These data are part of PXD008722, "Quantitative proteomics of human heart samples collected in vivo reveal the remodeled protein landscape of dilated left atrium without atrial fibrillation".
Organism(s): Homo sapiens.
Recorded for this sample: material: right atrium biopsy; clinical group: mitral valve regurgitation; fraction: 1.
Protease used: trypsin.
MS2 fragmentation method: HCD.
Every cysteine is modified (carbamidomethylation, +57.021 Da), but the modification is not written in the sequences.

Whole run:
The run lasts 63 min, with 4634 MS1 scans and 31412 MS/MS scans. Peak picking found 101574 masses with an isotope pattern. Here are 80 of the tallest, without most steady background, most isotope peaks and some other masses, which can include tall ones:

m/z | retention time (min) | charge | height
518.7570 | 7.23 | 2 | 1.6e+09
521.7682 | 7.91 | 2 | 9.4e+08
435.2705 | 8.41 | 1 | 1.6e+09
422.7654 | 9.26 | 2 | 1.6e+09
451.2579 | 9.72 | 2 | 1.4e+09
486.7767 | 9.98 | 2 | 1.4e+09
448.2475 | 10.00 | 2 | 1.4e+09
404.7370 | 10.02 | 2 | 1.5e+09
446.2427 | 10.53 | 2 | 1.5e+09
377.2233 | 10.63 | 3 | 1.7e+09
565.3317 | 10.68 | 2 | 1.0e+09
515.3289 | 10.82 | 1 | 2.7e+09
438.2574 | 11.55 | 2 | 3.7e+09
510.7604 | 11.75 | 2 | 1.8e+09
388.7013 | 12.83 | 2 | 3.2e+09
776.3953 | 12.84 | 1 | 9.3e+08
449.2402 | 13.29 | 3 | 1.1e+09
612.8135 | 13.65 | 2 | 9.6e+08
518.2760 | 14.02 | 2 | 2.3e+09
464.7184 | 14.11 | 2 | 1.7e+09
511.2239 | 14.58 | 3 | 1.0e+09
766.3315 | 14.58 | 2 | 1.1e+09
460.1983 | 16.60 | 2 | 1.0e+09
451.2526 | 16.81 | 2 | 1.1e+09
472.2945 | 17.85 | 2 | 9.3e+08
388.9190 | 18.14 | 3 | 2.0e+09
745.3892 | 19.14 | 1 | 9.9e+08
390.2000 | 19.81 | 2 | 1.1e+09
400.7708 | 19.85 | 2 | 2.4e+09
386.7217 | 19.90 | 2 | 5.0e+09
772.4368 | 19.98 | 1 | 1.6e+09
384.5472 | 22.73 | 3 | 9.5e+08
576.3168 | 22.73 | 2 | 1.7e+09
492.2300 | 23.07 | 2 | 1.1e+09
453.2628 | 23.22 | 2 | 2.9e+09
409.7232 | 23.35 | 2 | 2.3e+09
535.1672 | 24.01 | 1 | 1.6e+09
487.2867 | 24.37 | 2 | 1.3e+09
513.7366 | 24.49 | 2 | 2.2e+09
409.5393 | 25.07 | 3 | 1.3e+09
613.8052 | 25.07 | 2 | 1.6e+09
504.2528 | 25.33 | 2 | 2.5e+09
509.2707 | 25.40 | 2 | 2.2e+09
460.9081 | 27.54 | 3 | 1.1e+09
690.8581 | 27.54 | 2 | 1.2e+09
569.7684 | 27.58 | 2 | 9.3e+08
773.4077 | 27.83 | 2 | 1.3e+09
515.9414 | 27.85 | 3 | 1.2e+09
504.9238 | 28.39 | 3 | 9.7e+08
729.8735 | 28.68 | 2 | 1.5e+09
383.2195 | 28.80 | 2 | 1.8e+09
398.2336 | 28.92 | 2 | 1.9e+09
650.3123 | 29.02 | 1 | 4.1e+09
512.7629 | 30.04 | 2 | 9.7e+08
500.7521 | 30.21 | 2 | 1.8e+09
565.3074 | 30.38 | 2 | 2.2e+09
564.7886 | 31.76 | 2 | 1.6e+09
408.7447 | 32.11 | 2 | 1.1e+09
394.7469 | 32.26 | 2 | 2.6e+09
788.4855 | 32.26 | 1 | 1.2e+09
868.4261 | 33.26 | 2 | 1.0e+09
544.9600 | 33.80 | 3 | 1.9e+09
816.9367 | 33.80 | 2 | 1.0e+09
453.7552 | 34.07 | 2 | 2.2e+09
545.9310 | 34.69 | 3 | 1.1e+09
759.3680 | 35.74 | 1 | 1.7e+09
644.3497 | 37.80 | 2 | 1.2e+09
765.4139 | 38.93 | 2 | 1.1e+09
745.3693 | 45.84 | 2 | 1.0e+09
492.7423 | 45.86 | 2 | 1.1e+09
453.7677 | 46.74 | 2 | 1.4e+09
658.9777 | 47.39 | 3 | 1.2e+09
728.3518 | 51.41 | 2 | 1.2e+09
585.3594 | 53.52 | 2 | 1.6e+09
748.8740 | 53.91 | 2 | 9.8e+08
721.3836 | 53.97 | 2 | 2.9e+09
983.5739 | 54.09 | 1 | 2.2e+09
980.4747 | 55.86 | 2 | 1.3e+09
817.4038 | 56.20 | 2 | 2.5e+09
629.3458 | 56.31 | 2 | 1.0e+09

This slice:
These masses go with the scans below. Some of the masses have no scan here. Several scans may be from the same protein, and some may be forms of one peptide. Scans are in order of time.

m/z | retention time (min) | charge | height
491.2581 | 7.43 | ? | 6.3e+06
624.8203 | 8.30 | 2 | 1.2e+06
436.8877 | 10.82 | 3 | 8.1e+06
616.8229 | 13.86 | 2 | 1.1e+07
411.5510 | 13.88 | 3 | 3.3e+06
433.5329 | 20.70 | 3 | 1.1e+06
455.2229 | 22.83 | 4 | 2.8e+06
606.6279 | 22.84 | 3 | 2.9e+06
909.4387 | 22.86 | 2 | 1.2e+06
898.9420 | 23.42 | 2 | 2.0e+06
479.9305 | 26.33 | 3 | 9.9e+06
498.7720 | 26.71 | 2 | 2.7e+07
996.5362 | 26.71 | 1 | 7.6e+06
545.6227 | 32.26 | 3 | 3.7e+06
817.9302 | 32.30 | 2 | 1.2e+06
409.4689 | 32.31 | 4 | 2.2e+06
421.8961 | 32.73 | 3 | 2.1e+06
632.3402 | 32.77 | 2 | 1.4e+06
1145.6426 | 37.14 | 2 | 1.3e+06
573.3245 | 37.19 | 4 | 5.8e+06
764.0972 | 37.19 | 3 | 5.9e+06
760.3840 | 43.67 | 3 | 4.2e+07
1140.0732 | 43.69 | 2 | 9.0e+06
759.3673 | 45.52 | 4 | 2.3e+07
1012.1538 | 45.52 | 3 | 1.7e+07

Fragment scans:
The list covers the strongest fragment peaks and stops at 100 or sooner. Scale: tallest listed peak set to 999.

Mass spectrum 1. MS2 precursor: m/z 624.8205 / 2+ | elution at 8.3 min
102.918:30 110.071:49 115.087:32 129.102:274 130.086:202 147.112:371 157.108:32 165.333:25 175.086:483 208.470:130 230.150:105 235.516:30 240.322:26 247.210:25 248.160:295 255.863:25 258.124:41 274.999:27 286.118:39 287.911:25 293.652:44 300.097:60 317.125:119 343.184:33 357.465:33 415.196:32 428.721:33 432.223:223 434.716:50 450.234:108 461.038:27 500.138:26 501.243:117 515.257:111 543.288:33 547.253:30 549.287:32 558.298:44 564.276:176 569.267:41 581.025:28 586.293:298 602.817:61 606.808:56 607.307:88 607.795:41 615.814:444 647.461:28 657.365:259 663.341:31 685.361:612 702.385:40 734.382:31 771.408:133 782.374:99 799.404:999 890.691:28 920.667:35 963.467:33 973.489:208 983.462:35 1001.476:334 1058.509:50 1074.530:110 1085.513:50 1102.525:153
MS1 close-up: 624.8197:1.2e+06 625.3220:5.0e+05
Best hit: RETQAVNW[Oxidation]TK - probable
Fragment ions: 147.112 = y1, 248.160 = y2, 450.234 = y3, 564.276 = y4, 663.341 = y5, 734.382 = y6, 515.257 = b4, 586.293 = b5, 293.652 = b5++, 685.361 = b6, 343.184 = b6++, 799.404 = b7, 1001.476 = b8, 501.243 = b8++, 1102.525 = b9, 129.102 = y1-H2O, 130.086 = y1-NH3, 230.150 = y2-H2O, 432.223 = y3-H2O, 547.253 = y4-NH3, 569.267 = b5-NH3, 782.374 = b7-NH3, 983.462 = b8-H2O, 558.298 = a5, 657.365 = a6, 771.408 = a7, 973.489 = a8, 1074.530 = a9, 615.814 = p-H2O++, 317.125 = int NW[Oxidation]

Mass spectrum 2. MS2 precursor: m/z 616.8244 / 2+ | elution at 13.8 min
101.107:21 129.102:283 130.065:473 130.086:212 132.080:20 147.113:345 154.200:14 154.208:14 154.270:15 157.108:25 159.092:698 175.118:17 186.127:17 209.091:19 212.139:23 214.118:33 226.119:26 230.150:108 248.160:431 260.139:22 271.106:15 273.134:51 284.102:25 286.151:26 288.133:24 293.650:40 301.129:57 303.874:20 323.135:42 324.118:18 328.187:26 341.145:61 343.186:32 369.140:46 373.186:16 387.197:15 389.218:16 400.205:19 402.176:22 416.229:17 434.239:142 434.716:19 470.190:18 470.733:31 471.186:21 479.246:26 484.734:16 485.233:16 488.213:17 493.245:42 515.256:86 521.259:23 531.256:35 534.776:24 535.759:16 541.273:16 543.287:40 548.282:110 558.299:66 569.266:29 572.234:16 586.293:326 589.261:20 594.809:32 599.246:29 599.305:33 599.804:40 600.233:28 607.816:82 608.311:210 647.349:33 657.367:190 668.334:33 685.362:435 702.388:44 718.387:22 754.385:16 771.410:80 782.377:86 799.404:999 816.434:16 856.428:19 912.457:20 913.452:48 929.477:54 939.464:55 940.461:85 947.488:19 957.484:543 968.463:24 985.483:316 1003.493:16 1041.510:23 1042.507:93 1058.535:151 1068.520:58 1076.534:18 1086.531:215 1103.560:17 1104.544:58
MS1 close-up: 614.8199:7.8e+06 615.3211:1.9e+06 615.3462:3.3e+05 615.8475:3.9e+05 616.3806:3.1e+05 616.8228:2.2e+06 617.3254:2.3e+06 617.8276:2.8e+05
Relative to scan 1, the neutral mass is about 15.99 Da lighter. Recurring here: that scan's b4, b5, b5++, b6, b6++, b7, y1 and y2. Shifted by that mass, divided by the ion's charge: scan 1's b8 to 985.483, b8++ to 493.245, b9 to 1086.531, y3 to 434.239, y4 to 548.282.
Best hit: RETQAVNWTK - secure
Fragment ions: 147.113 = y1, 248.160 = y2, 434.239 = y3, 548.282 = y4, 647.349 = y5, 718.387 = y6, 947.488 = y8, 1076.534 = y9, 286.151 = b2, 387.197 = b3, 515.256 = b4, 586.293 = b5, 293.650 = b5++, 685.362 = b6, 343.186 = b6++, 799.404 = b7, 400.205 = b7++, 985.483 = b8, 493.245 = b8++, 1086.531 = b9, 129.102 = y1-H2O, 130.086 = y1-NH3, 230.150 = y2-H2O, 416.229 = y3-H2O, 531.256 = y4-NH3, 929.477 = y8-H2O, 569.266 = b5-NH3, 668.334 = b6-NH3, 782.377 = b7-NH3, 968.463 = b8-NH3, 484.734 = b8-NH3++, 1068.520 = b9-H2O, 558.299 = a5, 657.367 = a6, 771.410 = a7, 957.484 = a8, 1058.535 = a9, 607.816 = p-H2O++, 608.311 = p-NH3++, 214.118 = int VN, 260.139 = int WT-CO, 273.134 = int NW-CO, 288.133 = int WT, 301.129 = int NW, 402.176 = int NWT, 101.107 = immonium K, 159.092 = immonium W, 485.233 = b8-NH3++ isotope

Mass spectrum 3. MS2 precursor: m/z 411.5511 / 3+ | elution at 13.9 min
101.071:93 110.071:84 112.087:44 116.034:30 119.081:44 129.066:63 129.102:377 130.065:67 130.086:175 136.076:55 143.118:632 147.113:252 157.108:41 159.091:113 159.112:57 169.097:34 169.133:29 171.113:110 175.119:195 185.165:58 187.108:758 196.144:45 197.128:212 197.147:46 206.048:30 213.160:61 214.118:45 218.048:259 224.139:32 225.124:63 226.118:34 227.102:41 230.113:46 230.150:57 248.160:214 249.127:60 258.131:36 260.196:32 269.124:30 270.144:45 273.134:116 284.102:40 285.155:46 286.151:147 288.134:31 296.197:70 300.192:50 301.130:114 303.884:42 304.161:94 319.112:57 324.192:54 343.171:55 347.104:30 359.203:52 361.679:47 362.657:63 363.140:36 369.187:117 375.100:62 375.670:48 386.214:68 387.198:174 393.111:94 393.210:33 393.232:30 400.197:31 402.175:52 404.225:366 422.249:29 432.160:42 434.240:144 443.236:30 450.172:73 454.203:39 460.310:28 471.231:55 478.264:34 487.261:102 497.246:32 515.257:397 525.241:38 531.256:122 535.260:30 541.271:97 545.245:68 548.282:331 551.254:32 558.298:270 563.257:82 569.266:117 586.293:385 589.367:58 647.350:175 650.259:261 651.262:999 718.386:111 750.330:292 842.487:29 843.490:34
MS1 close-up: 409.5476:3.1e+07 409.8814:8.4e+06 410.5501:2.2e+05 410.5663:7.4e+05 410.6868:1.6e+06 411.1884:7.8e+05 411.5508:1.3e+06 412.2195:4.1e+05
Same neutral mass as scan 2, at another charge and at about the same time. Recurring here: scan 2's b4, b5, y1, y2, y3, y4, y5 and y6.
Best hit: RETQAVNWTK - secure
Fragment ions: 147.113 = y1, 248.160 = y2, 434.240 = y3, 548.282 = y4, 647.350 = y5, 718.386 = y6, 286.151 = b2, 387.198 = b3, 515.257 = b4, 258.131 = b4++, 586.293 = b5, 129.102 = y1-H2O, 130.086 = y1-NH3, 230.150 = y2-H2O, 531.256 = y4-NH3, 269.124 = b2-NH3, 369.187 = b3-H2O, 497.246 = b4-H2O, 249.127 = b4-H2O++, 569.266 = b5-NH3, 535.260 = b9-NH3++, 359.203 = a3, 487.261 = a4, 558.298 = a5, 285.155 = int AVN, 400.197 = int VNW, 402.175 = int NWT, 471.231 = int AVNW, 101.071 = immonium Q, 112.087 = immonium R-NH3, 159.091 = immonium W

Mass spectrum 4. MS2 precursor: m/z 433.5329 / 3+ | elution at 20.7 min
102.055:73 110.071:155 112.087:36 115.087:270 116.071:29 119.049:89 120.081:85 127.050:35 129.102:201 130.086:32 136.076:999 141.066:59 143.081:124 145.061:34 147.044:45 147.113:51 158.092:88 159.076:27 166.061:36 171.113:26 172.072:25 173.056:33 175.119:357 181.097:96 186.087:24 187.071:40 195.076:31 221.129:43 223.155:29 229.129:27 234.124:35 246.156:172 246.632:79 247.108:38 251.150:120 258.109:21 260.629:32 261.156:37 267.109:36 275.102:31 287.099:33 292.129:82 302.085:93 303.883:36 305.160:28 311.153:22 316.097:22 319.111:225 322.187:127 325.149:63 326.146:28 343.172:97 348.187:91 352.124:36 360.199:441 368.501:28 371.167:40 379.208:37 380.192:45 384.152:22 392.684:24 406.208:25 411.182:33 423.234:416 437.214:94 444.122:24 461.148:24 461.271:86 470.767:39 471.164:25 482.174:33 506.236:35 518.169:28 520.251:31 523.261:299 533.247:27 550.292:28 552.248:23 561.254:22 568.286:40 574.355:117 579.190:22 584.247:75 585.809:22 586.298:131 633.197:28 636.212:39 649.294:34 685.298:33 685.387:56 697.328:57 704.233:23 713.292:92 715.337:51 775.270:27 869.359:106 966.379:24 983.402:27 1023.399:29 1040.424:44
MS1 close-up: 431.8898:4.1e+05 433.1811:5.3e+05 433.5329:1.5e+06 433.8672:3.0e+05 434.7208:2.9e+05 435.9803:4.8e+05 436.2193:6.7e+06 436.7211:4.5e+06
Best hit: LHEGM[Oxidation]EYTFR - secure
Fragment ions: 175.119 = y1, 322.187 = y2, 423.234 = y3, 586.298 = y4, 715.337 = y5, 251.150 = b2, 380.192 = b3, 437.214 = b4, 584.247 = b5, 713.292 = b6, 158.092 = y1-NH3, 305.160 = y2-NH3, 406.208 = y3-NH3, 568.286 = y4-H2O, 697.328 = y5-H2O, 520.251 = b5-CH4SO, 649.294 = b6-CH4SO, 223.155 = a2, 685.298 = a6, 471.164 = int HEGM[Oxidation], 102.055 = immonium E, 110.071 = immonium H, 112.087 = immonium R-NH3, 120.081 = immonium F, 136.076 = immonium Y

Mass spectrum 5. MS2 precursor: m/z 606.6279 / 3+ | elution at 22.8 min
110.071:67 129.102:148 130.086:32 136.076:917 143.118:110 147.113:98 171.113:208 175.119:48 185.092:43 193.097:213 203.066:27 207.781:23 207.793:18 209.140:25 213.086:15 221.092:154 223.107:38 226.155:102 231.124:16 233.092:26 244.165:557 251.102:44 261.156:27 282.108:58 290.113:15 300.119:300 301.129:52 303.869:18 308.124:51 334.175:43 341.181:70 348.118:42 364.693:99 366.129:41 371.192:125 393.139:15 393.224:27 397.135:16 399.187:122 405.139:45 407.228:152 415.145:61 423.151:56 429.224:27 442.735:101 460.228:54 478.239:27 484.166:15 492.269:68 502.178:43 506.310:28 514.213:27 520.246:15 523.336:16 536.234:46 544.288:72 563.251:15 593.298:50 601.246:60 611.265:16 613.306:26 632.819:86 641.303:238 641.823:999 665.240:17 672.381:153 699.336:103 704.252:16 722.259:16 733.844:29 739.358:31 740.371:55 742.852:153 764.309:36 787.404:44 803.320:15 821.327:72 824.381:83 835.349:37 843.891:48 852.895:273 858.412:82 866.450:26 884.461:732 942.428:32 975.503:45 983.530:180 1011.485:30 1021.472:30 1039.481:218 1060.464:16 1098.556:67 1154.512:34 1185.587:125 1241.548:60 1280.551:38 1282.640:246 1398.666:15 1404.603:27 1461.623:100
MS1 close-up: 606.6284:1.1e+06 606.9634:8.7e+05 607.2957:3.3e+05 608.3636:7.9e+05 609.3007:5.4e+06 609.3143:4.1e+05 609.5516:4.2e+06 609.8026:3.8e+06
Best hit: IGYSDPSDVPDKHYPK - secure
Fragment ions: 147.113 = y1, 244.165 = y2, 407.228 = y3, 544.288 = y4, 672.381 = y5, 787.404 = y6, 884.461 = y7, 442.735 = y7++, 983.530 = y8, 492.269 = y8++, 1098.556 = y9, 1185.587 = y10, 593.298 = y10++, 1282.640 = y11, 641.823 = y11++, 699.336 = y12++, 742.852 = y13++, 824.381 = y14++, 852.895 = y15++, 171.113 = b2, 334.175 = b3, 536.234 = b5, 835.349 = b8, 129.102 = y1-H2O, 130.086 = y1-NH3, 226.155 = y2-H2O, 866.450 = y7-H2O, 632.819 = y11-H2O++, 733.844 = y13-H2O++, 843.891 = y15-H2O++, 143.118 = a2, 185.092 = int PS, 193.097 = int GY-CO, 203.066 = int SD, 213.086 = int DP, 221.092 = int GY, 223.107 = int YS-CO, 233.092 = int YS-H2O, 251.102 = int YS, 282.108 = int SDP-H2O, 290.113 = int GYS-H2O, 300.119 = int SDP, 301.129 = int HY, 308.124 = int GYS, 341.181 = int PDK, 348.118 = int YSD-H2O, 366.129 = int YSD, 399.187 = int PSDV, 415.145 = int DPSD, 423.151 = int GYSD, 429.224 = int KHY, 478.239 = int PDKH, 611.265 = int PSDVPD, 641.303 = int PDKHY, 110.071 = immonium H, 136.076 = immonium Y

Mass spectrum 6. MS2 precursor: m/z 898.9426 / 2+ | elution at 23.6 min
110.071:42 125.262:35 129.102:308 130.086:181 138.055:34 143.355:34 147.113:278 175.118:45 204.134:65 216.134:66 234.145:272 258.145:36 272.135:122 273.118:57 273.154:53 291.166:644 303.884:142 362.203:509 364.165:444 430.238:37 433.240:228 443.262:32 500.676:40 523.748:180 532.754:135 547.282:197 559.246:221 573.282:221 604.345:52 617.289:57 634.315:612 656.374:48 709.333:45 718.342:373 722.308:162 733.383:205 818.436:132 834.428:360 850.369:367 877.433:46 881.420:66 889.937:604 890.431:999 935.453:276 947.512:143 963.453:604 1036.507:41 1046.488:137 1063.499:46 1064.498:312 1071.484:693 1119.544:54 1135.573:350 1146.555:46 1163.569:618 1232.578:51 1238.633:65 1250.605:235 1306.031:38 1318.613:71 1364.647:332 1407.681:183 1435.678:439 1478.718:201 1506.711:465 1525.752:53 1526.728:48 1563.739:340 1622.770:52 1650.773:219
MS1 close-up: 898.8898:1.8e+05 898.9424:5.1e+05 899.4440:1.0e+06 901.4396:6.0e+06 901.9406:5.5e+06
Best hit: RDTGEYQITVSNAAGSK - secure
Fragment ions: 147.113 = y1, 234.145 = y2, 291.166 = y3, 362.203 = y4, 433.240 = y5, 547.282 = y6, 634.315 = y7, 733.383 = y8, 834.428 = y9, 947.512 = y10, 1238.633 = y12, 1525.752 = y15, 272.135 = b2, 559.246 = b5, 722.308 = b6, 850.369 = b7, 963.453 = b8, 1064.498 = b9, 532.754 = b9++, 1163.569 = b10, 1250.605 = b11, 1364.647 = b12, 1435.678 = b13, 718.342 = b13++, 1506.711 = b14, 1563.739 = b15, 1650.773 = b16, 129.102 = y1-H2O, 130.086 = y1-NH3, 216.134 = y2-H2O, 273.154 = y3-H2O, 617.289 = y7-NH3, 1407.681 = y14-NH3, 1622.770 = y16-H2O, 1046.488 = b9-H2O, 523.748 = b9-H2O++, 573.282 = b10-H2O++, 709.333 = b13-H2O++, 935.453 = a8, 1036.507 = a9, 1135.573 = a10, 1478.718 = a14, 889.937 = p-H2O++, 890.431 = p-NH3++, 273.118 = int SNA

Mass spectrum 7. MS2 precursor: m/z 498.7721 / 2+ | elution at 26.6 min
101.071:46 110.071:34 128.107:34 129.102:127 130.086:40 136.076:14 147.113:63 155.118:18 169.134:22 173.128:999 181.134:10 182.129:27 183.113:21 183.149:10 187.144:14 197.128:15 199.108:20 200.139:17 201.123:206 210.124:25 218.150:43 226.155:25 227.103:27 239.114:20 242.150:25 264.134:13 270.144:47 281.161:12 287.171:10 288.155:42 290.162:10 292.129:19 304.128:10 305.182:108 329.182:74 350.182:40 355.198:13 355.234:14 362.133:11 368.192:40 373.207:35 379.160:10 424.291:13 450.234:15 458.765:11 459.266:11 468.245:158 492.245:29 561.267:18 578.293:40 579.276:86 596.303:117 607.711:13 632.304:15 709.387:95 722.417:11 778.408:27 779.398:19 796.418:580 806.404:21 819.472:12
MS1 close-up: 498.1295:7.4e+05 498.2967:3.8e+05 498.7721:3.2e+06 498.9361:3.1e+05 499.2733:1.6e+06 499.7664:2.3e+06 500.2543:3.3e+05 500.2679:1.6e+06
Best hit: SLSLQYSAK - secure
Fragment ions: 147.113 = y1, 218.150 = y2, 305.182 = y3, 468.245 = y4, 596.303 = y5, 709.387 = y6, 355.198 = y6++, 796.418 = y7, 201.123 = b2, 288.155 = b3, 779.398 = b7, 129.102 = y1-H2O, 130.086 = y1-NH3, 200.139 = y2-H2O, 287.171 = y3-H2O, 450.234 = y4-H2O, 578.293 = y5-H2O, 579.276 = y5-NH3, 778.408 = y7-H2O, 183.113 = b2-H2O, 270.144 = b3-H2O, 173.128 = a2, 242.150 = int LQ, 264.134 = int QY-CO, 292.129 = int QY, 329.182 = int SLQ, 379.160 = int QYS, 492.245 = int SLQY, 101.071 = immonium Q, 136.076 = immonium Y

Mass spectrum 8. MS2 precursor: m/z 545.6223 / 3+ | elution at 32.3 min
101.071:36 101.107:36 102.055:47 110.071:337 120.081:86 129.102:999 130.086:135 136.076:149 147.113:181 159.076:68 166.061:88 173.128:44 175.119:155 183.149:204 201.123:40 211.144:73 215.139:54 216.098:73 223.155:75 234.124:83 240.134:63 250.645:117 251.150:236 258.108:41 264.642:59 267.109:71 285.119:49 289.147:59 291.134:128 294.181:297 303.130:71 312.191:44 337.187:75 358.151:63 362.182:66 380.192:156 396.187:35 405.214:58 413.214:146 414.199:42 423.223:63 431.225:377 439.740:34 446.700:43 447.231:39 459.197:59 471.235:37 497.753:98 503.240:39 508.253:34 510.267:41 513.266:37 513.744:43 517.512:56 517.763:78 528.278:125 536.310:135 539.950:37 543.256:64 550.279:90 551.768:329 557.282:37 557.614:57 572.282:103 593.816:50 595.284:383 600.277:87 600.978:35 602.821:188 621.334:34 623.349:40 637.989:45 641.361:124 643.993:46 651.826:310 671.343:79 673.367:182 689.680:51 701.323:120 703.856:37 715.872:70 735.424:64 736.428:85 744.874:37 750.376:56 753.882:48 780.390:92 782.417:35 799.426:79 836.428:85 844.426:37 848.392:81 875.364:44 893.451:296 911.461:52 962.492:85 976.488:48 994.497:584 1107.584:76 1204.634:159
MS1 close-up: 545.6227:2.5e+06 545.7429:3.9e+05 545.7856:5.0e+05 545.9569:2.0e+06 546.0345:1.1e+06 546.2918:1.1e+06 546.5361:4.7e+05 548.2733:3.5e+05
Best hit: KTGGSPITGYHLEFK - secure
Fragment ions: 147.113 = y1, 294.181 = y2, 423.223 = y3, 536.310 = y4, 673.367 = y5, 337.187 = y5++, 836.428 = y6, 893.451 = y7, 447.231 = y7++, 994.497 = y8, 497.753 = y8++, 1107.584 = y9, 1204.634 = y10, 602.821 = y10++, 753.882 = y14++, 431.225 = b5, 528.278 = b6, 264.642 = b6++, 641.361 = b7, 799.426 = b9, 962.492 = b10, 550.279 = b11++, 671.343 = b13++, 744.874 = b14++, 129.102 = y1-H2O, 130.086 = y1-NH3, 405.214 = y3-H2O, 976.488 = y8-H2O, 593.816 = y10-H2O++, 413.214 = b5-H2O, 414.199 = b5-NH3, 510.267 = b6-H2O, 623.349 = b7-H2O, 101.107 = a1, 539.950 = p-NH3+++, 159.076 = int TG, 183.149 = int PI-CO, 211.144 = int PI, 215.139 = int IT, 216.098 = int TGG, 223.155 = int HL-CO, 251.150 = int HL, 303.130 = int TGGS, 312.191 = int PIT, 358.151 = int GYH, 362.182 = int HLE-H2O, 380.192 = int HLE, 459.197 = int TGYH, 471.235 = int GYHL, 543.256 = int YHLE, 102.055 = immonium E, 110.071 = immonium H, 120.081 = immonium F, 136.076 = immonium Y

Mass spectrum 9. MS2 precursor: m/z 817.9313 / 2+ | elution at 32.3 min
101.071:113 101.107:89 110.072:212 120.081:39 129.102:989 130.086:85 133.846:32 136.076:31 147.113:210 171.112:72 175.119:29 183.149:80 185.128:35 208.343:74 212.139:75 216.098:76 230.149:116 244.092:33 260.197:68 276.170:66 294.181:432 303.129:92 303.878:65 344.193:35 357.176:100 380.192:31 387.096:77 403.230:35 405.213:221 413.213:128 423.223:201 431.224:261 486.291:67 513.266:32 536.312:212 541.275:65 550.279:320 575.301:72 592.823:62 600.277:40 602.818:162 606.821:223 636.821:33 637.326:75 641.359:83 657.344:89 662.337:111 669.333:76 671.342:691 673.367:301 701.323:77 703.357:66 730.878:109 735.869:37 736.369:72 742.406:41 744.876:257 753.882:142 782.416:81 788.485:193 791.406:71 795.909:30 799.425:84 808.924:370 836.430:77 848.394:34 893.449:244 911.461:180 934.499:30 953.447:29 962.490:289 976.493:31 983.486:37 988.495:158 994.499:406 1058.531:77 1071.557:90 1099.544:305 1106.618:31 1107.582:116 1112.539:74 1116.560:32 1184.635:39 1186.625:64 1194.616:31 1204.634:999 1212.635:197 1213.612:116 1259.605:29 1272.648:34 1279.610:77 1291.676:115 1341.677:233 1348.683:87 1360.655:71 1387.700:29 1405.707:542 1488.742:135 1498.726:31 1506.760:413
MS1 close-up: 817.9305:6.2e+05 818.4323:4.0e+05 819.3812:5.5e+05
Same neutral mass as scan 8, in a different charge state and at about the same time. Shared peaks include scan 8's y5, y6, y7, y8, y9, y10, y10++ and y14++.
Best hit: KTGGSPITGYHLEFK - secure
Fragment ions: 147.113 = y1, 294.181 = y2, 423.223 = y3, 536.312 = y4, 673.367 = y5, 836.430 = y6, 893.449 = y7, 994.499 = y8, 1107.582 = y9, 1204.634 = y10, 602.818 = y10++, 1291.676 = y11, 1348.683 = y12, 1405.707 = y13, 703.357 = y13++, 1506.760 = y14, 753.882 = y14++, 230.149 = b2, 344.193 = b4, 431.224 = b5, 641.359 = b7, 742.406 = b8, 799.425 = b9, 962.490 = b10, 1099.544 = b11, 550.279 = b11++, 1212.635 = b12, 606.821 = b12++, 1341.677 = b13, 671.342 = b13++, 1488.742 = b14, 744.876 = b14++, 129.102 = y1-H2O, 130.086 = y1-NH3, 276.170 = y2-H2O, 405.213 = y3-H2O, 976.493 = y8-H2O, 1186.625 = y10-H2O, 637.326 = y11-H2O++, 1387.700 = y13-H2O, 212.139 = b2-H2O, 413.213 = b5-H2O, 541.275 = b11-H2O++, 1194.616 = b12-H2O, 662.337 = b13-H2O++, 735.869 = b14-H2O++, 736.369 = b14-NH3++, 101.107 = a1, 403.230 = a5, 934.499 = a10, 1071.557 = a11, 1184.635 = a12, 808.924 = p-H2O++, 216.098 = int TGG, 303.129 = int TGGS, 380.192 = int HLE, 669.333 = int PITGYH, 110.072 = immonium H, 120.081 = immonium F, 136.076 = immonium Y
Probable co-eluting peptide: IDQYQGADAVGLEEK (2+), giving 357.176 = b3, 575.301 = y5, 988.495 = y10, 1279.610 = y12

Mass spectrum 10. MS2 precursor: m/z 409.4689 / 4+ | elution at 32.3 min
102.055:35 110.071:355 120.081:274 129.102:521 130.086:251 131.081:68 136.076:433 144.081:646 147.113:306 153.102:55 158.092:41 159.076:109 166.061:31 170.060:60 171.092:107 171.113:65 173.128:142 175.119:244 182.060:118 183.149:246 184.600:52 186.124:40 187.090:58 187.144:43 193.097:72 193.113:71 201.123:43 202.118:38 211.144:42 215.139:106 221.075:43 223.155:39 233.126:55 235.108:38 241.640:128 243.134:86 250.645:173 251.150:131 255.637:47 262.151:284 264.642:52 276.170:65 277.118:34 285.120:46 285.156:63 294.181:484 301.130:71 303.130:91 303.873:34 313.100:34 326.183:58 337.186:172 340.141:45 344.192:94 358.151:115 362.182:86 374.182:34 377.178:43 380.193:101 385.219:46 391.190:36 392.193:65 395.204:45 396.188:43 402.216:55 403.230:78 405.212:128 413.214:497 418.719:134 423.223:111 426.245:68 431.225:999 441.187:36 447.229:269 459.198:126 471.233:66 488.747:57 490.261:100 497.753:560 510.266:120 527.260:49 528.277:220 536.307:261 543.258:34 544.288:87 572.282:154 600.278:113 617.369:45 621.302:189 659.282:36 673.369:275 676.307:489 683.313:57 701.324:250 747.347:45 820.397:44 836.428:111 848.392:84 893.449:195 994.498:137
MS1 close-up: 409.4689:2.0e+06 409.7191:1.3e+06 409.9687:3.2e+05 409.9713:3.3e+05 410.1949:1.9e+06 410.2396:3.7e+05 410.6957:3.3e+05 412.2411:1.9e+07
The same neutral mass as scan 8, in a different charge state and at about the same time. Shared peaks include that scan's y4, y5, y5++, y6, y7, y7++, y8 and y8++.
Best hit: KTGGSPITGYHLEFK - secure
Fragment ions: 147.113 = y1, 294.181 = y2, 423.223 = y3, 536.307 = y4, 673.369 = y5, 337.186 = y5++, 836.428 = y6, 418.719 = y6++, 893.449 = y7, 447.229 = y7++, 994.498 = y8, 497.753 = y8++, 402.216 = y10+++, 344.192 = b4, 431.225 = b5, 528.277 = b6, 264.642 = b6++, 129.102 = y1-H2O, 130.086 = y1-NH3, 276.170 = y2-H2O, 488.747 = y8-H2O++, 326.183 = b4-H2O, 413.214 = b5-H2O, 510.266 = b6-H2O, 255.637 = b6-H2O++, 403.230 = a5, 405.212 = p-NH3++++, 131.081 = int TG-CO, 159.076 = int TG, 183.149 = int PI-CO, 187.144 = int IT-CO, 211.144 = int PI, 215.139 = int IT, 223.155 = int HL-CO, 243.134 = int LE, 251.150 = int HL, 277.118 = int EF, 301.130 = int YH, 303.130 = int TGGS, 358.151 = int GYH, 362.182 = int HLE-H2O, 380.193 = int HLE, 459.198 = int TGYH, 471.233 = int GYHL, 527.260 = int HLEF, 543.258 = int YHLE, 102.055 = immonium E, 110.071 = immonium H, 120.081 = immonium F, 136.076 = immonium Y

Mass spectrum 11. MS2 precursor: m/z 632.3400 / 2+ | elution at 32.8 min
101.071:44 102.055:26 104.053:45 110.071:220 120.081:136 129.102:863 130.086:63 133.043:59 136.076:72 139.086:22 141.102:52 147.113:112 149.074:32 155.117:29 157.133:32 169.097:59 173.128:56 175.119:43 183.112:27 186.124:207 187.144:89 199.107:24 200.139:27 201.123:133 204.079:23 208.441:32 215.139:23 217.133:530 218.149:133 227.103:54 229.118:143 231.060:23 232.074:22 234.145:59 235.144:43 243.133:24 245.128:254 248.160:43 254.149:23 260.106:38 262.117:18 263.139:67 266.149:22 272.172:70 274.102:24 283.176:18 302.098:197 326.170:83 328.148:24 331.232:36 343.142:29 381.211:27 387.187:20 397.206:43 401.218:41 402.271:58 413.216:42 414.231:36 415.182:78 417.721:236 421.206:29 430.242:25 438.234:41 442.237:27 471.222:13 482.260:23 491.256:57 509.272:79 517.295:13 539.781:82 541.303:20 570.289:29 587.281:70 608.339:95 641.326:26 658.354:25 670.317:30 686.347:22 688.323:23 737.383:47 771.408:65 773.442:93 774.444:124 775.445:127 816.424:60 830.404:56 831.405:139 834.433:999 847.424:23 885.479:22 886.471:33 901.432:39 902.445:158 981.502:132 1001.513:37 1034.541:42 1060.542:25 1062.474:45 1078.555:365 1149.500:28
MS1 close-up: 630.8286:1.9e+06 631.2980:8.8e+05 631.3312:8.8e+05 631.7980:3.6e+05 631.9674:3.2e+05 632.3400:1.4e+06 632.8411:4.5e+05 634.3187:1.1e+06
Best hit: GKPFPEVAW[Trp->Kynurenin]TK - probable
Fragment ions: 147.113 = y1, 248.160 = y2, 438.234 = y3, 509.272 = y4, 608.339 = y5, 737.383 = y6, 834.433 = y7, 417.721 = y7++, 981.502 = y8, 491.256 = y8++, 1078.555 = y9, 539.781 = y9++, 186.124 = b2, 283.176 = b3, 430.242 = b4, 129.102 = y1-H2O, 130.086 = y1-NH3, 421.206 = y3-NH3, 816.424 = y7-H2O, 1060.542 = y9-H2O, 169.097 = b2-NH3, 266.149 = b3-NH3, 413.216 = b4-NH3, 326.170 = int PEV, 397.206 = int PEVA, 471.222 = int PFPE, 570.289 = int PFPEV, 587.281 = int PEVAW[Trp->Kynurenin], 641.326 = int PFPEVA, 102.055 = immonium E, 120.081 = immonium F

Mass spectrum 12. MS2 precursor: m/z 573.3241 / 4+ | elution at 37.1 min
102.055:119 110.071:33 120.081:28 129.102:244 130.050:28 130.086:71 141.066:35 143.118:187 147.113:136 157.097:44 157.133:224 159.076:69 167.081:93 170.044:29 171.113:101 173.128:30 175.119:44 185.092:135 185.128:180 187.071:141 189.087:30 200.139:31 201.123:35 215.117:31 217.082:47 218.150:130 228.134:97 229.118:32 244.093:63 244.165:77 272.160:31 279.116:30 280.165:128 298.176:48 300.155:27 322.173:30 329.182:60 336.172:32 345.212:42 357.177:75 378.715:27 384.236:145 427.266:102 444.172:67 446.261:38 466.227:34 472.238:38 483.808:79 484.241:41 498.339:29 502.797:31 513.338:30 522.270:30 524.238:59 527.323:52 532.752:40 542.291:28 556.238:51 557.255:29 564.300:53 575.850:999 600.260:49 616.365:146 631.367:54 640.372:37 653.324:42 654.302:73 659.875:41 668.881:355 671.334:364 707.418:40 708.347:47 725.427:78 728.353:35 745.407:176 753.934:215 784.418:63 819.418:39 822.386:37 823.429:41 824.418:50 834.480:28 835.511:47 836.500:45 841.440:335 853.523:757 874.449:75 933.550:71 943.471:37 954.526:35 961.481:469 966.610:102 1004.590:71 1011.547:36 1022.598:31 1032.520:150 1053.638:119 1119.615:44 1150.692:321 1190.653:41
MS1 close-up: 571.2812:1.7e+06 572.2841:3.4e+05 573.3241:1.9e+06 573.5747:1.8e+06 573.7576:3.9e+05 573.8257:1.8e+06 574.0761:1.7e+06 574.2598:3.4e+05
Best hit: VKAENEIGIGEPSLPSRPVVAK - secure
Fragment ions: 147.113 = y1, 218.150 = y2, 513.338 = y5, 853.523 = y8, 427.266 = y8++, 966.610 = y9, 483.808 = y9++, 1053.638 = y10, 527.323 = y10++, 1150.692 = y11, 575.850 = y11++, 384.236 = y11+++, 640.372 = y12++, 668.881 = y13++, 446.261 = y13+++, 725.427 = y14++, 753.934 = y15++, 542.291 = b5, 671.334 = b6, 336.172 = b6++, 784.418 = b7, 841.440 = b8, 954.526 = b9, 1011.547 = b10, 129.102 = y1-H2O, 130.086 = y1-NH3, 200.139 = y2-H2O, 201.123 = y2-NH3, 835.511 = y8-H2O, 836.500 = y8-NH3, 631.367 = y12-H2O++, 659.875 = y13-H2O++, 653.324 = b6-H2O, 654.302 = b6-NH3, 823.429 = b8-H2O, 824.418 = b8-NH3, 143.118 = int IG-CO, 157.097 = int PS-CO, 159.076 = int GE-CO, 167.081 = int PS-H2O, 171.113 = int IG, 185.092 = int PS, 187.071 = int GE, 228.134 = int GIG, 244.093 = int EN, 280.165 = int PSL-H2O, 298.176 = int PSL, 300.155 = int EIG, 329.182 = int KAE, 357.177 = int NEI, 444.172 = int AENE, 102.055 = immonium E

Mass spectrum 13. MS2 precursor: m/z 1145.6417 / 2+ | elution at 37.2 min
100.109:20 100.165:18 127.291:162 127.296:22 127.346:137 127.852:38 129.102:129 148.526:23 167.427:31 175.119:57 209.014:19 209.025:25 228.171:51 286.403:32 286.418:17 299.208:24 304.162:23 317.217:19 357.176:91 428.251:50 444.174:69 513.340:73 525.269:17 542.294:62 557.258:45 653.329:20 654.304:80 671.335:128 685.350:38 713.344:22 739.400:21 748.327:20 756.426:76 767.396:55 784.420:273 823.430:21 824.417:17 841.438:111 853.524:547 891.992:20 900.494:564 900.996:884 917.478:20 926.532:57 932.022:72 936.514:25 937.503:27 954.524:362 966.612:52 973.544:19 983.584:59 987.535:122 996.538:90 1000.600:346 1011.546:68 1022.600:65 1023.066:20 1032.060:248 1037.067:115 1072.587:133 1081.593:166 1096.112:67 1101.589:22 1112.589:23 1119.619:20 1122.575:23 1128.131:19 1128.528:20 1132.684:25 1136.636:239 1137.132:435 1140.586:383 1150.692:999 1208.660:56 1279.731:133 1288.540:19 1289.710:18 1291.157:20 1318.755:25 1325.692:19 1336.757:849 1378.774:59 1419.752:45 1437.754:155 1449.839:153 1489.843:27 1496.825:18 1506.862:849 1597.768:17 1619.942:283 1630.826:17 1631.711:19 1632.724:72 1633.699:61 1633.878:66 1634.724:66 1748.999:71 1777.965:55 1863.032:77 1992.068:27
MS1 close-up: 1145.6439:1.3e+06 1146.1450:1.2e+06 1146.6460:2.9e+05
Same neutral mass as scan 12, in a different charge state and at about the same time. The peaks in common include that scan's b7, b8, b9, b10, y5, y8, y9 and y11.
Best hit: VKAENEIGIGEPSLPSRPVVAK - secure
Fragment ions: 317.217 = y3, 513.340 = y5, 853.524 = y8, 966.612 = y9, 1150.692 = y11, 1279.731 = y12, 1336.757 = y13, 1449.839 = y14, 1506.862 = y15, 1619.942 = y16, 1748.999 = y17, 1863.032 = y18, 932.022 = y18++, 1992.068 = y19, 996.538 = y19++, 1032.060 = y20++, 1096.112 = y21++, 228.171 = b2, 299.208 = b3, 428.251 = b4, 542.294 = b5, 671.335 = b6, 784.420 = b7, 841.438 = b8, 954.524 = b9, 1011.546 = b10, 1140.586 = b11, 1437.754 = b14, 987.535 = b19++, 1037.067 = b20++, 1072.587 = b21++, 129.102 = y1-H2O, 1132.684 = y11-H2O, 1318.755 = y13-H2O, 1489.843 = y15-NH3, 525.269 = b5-NH3, 653.329 = b6-H2O, 654.304 = b6-NH3, 767.396 = b7-NH3, 823.430 = b8-H2O, 824.417 = b8-NH3, 936.514 = b9-H2O, 937.503 = b9-NH3, 1122.575 = b11-H2O, 1419.752 = b14-H2O, 756.426 = a7, 926.532 = a9, 1112.589 = a11, 1136.636 = p-H2O++, 1137.132 = p-NH3++, 357.176 = int NEI, 444.174 = int AENE

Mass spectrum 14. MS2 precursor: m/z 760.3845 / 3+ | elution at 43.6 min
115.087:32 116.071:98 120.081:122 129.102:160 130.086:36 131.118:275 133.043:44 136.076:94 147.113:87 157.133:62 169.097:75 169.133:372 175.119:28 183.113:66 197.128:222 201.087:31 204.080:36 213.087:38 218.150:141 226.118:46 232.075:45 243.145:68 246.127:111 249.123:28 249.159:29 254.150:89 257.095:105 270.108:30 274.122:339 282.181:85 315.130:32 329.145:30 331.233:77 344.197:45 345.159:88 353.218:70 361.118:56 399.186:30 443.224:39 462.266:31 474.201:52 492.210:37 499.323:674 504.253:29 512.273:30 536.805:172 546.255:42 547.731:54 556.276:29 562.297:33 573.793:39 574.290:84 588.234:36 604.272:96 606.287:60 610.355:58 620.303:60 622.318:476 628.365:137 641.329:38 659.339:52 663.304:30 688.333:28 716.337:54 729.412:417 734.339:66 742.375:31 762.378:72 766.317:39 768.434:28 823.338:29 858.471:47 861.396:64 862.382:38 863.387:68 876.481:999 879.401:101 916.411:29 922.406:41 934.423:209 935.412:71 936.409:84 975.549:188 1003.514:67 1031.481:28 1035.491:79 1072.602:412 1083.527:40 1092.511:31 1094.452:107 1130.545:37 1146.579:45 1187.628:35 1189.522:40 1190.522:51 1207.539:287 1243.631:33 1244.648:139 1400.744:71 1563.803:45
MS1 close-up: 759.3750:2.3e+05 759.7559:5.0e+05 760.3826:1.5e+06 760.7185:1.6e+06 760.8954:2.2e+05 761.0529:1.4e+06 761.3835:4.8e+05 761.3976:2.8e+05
Best hit: ICAENKYGVGDPVFTEPAIAK - secure
Fragment ions: 147.113 = y1, 218.150 = y2, 331.233 = y3, 499.323 = y5, 628.365 = y6, 729.412 = y7, 876.481 = y8, 975.549 = y9, 1072.602 = y10, 536.805 = y10++, 1187.628 = y11, 1244.648 = y12, 1400.744 = y14, 1563.803 = y15, 1003.514 = y19++, 1083.527 = y20++, 274.122 = b2, 345.159 = b3, 474.201 = b4, 716.337 = b6, 879.401 = b7, 1035.491 = b9, 1092.511 = b10, 1207.539 = b11, 604.272 = b11++, 129.102 = y1-H2O, 130.086 = y1-NH3, 610.355 = y6-H2O, 858.471 = y8-H2O, 861.396 = b7-H2O, 862.382 = b7-NH3, 1189.522 = b11-H2O, 1190.522 = b11-NH3, 246.127 = a2, 169.097 = int PA, 169.133 = int PV-CO, 197.128 = int PV, 201.087 = int AE, 204.080 = int CA-CO, 213.087 = int DP, 232.075 = int CA, 243.145 = int NK, 249.123 = int FT, 270.108 = int GDP, 282.181 = int PAI, 315.130 = int AEN, 329.145 = int GVGD, 344.197 = int PVF, 353.218 = int PAIA, 361.118 = int CAE, 399.186 = int TEPA, 443.224 = int AENK, 574.290 = int PVFTE, 120.081 = immonium F, 133.043 = immonium C(cam), 136.076 = immonium Y

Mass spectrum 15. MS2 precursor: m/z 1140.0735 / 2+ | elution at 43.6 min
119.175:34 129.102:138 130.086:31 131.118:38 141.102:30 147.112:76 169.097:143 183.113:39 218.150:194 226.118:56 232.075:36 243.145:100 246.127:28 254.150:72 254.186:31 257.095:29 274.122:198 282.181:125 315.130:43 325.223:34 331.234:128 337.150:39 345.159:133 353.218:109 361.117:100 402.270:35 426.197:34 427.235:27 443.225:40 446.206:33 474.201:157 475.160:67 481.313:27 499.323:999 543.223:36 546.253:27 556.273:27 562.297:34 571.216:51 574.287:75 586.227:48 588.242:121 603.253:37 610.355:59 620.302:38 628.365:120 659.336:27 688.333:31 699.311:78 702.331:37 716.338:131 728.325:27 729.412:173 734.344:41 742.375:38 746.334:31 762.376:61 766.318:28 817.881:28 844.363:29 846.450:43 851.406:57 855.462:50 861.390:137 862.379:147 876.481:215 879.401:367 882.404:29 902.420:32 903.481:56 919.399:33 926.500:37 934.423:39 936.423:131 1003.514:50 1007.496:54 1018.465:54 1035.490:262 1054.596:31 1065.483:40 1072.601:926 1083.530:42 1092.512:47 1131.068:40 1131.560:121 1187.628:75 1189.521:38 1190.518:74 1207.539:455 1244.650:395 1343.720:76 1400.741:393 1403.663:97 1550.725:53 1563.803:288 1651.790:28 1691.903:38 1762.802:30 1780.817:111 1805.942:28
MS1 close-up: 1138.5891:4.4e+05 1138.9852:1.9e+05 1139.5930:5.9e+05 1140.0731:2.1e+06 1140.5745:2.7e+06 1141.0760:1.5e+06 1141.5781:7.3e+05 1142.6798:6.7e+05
Same neutral mass as scan 14, in a different charge state and at about the same time. The peaks in common include scan 14's y8, y10, y11, y12, y14, y15, y19++ and y20++.
Best hit: ICAENKYGVGDPVFTEPAIAK - secure
Fragment ions: 147.112 = y1, 218.150 = y2, 331.234 = y3, 402.270 = y4, 499.323 = y5, 628.365 = y6, 729.412 = y7, 876.481 = y8, 1072.601 = y10, 1187.628 = y11, 1244.650 = y12, 1343.720 = y13, 1400.741 = y14, 1563.803 = y15, 1691.903 = y16, 846.450 = y16++, 1805.942 = y17, 903.481 = y17++, 1003.514 = y19++, 1083.530 = y20++, 274.122 = b2, 345.159 = b3, 474.201 = b4, 588.242 = b5, 716.338 = b6, 879.401 = b7, 936.423 = b8, 1035.490 = b9, 1092.512 = b10, 1207.539 = b11, 1403.663 = b13, 702.331 = b13++, 1550.725 = b14, 1651.790 = b15, 1780.817 = b16, 129.102 = y1-H2O, 130.086 = y1-NH3, 610.355 = y6-H2O, 1054.596 = y10-H2O, 571.216 = b5-NH3, 699.311 = b6-NH3, 861.390 = b7-H2O, 862.379 = b7-NH3, 919.399 = b8-NH3, 1018.465 = b9-NH3, 1189.521 = b11-H2O, 1190.518 = b11-NH3, 817.881 = b15-NH3++, 1762.802 = b16-H2O, 882.404 = b16-NH3++, 246.127 = a2, 446.206 = a4, 851.406 = a7, 1007.496 = a9, 1131.068 = p-H2O++, 1131.560 = p-NH3++, 141.102 = int PA-CO, 169.097 = int PA, 232.075 = int CA, 243.145 = int NK, 282.181 = int PAI, 315.130 = int AEN, 353.218 = int PAIA, 361.117 = int CAE, 443.225 = int AENK, 475.160 = int CAEN, 574.287 = int PVFTE

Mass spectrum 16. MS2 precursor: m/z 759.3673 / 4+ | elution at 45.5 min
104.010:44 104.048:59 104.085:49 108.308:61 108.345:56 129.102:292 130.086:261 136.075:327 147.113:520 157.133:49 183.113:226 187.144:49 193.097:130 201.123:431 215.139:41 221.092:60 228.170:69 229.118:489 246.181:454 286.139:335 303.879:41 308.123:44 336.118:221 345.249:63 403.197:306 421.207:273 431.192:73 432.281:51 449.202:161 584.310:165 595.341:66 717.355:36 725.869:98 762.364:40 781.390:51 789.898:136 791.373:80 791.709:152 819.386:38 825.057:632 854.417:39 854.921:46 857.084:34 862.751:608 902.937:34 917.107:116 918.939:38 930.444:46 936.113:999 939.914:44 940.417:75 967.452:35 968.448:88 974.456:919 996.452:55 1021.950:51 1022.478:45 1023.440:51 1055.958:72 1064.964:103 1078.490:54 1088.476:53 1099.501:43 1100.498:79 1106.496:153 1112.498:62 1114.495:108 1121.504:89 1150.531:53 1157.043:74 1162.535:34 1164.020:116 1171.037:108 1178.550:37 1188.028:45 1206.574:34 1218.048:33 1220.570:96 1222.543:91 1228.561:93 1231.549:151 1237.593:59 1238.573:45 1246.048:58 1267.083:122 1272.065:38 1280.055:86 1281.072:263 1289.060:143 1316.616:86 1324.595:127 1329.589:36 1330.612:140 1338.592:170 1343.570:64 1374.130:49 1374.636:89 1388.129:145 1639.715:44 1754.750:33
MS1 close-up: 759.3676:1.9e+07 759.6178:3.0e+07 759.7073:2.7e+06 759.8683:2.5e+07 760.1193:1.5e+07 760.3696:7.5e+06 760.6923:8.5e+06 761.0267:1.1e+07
Best hit: IDGYITSYREEEQPADRWTEYSVVK - secure
Fragment ions: 147.113 = y1, 246.181 = y2, 345.249 = y3, 432.281 = y4, 595.341 = y5, 584.310 = y9++, 725.869 = y12++, 789.898 = y13++, 854.417 = y14++, 918.939 = y15++, 762.364 = y18+++, 791.373 = y19+++, 825.057 = y20+++, 862.751 = y21+++, 917.107 = y22+++, 936.113 = y23+++, 974.456 = y24+++, 229.118 = b2, 286.139 = b3, 449.202 = b4, 129.102 = y1-H2O, 130.086 = y1-NH3, 228.170 = y2-H2O, 717.355 = y12-NH3++, 781.390 = y13-NH3++, 1228.561 = y20-NH3++, 431.192 = b4-H2O, 201.123 = a2, 421.207 = a4, 187.144 = int IT-CO, 193.097 = int GY-CO, 215.139 = int IT, 221.092 = int GY, 336.118 = int DGY, 136.075 = immonium Y, 791.709 = y19+++ isotope, 854.921 = y14++ isotope

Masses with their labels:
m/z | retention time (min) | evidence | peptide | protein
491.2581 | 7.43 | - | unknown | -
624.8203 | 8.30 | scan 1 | RETQAVNW[Oxidation]TK | TTN
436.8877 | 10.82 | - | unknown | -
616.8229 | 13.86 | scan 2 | RETQAVNWTK | TTN
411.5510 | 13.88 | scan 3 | RETQAVNWTK | TTN
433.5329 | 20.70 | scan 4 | LHEGM[Oxidation]EYTFR | TTN
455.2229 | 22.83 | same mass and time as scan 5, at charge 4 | IGYSDPSDVPDKHYPK | TTN
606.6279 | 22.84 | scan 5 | IGYSDPSDVPDKHYPK | TTN
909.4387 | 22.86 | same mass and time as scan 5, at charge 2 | IGYSDPSDVPDKHYPK | TTN
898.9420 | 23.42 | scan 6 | RDTGEYQITVSNAAGSK | TTN
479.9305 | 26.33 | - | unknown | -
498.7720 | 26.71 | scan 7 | SLSLQYSAK | TTN
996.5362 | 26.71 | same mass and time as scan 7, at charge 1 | SLSLQYSAK | TTN
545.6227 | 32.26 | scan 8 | KTGGSPITGYHLEFK | TTN
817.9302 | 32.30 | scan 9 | KTGGSPITGYHLEFK | TTN
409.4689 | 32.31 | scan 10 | KTGGSPITGYHLEFK | TTN
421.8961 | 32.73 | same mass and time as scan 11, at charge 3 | GKPFPEVAW[Trp->Kynurenin]TK | TTN
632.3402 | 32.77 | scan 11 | GKPFPEVAW[Trp->Kynurenin]TK | TTN
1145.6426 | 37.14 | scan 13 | VKAENEIGIGEPSLPSRPVVAK | TTN
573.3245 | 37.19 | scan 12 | VKAENEIGIGEPSLPSRPVVAK | TTN
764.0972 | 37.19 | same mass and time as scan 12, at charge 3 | VKAENEIGIGEPSLPSRPVVAK | TTN
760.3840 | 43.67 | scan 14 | ICAENKYGVGDPVFTEPAIAK | TTN
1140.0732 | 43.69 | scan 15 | ICAENKYGVGDPVFTEPAIAK | TTN
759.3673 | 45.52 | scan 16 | IDGYITSYREEEQPADRWTEYSVVK | TTN
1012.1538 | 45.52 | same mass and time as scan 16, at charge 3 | IDGYITSYREEEQPADRWTEYSVVK | TTN

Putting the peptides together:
- Scans 1, 2, 3, 4, 5, 6, 7, 8, 9, 10, 11, 12, 13, 14, 15 and 16: 10 peptides of Titin (TTN, Q8WZ42). These scans cover residues 18503-18519, 19154-19164, 19397-19418, 19757-19781, 20389-20409, 20454-20463, 20597-20612, 20862-20870, 21067-21076 and 21128-21142 of its 34350 residues.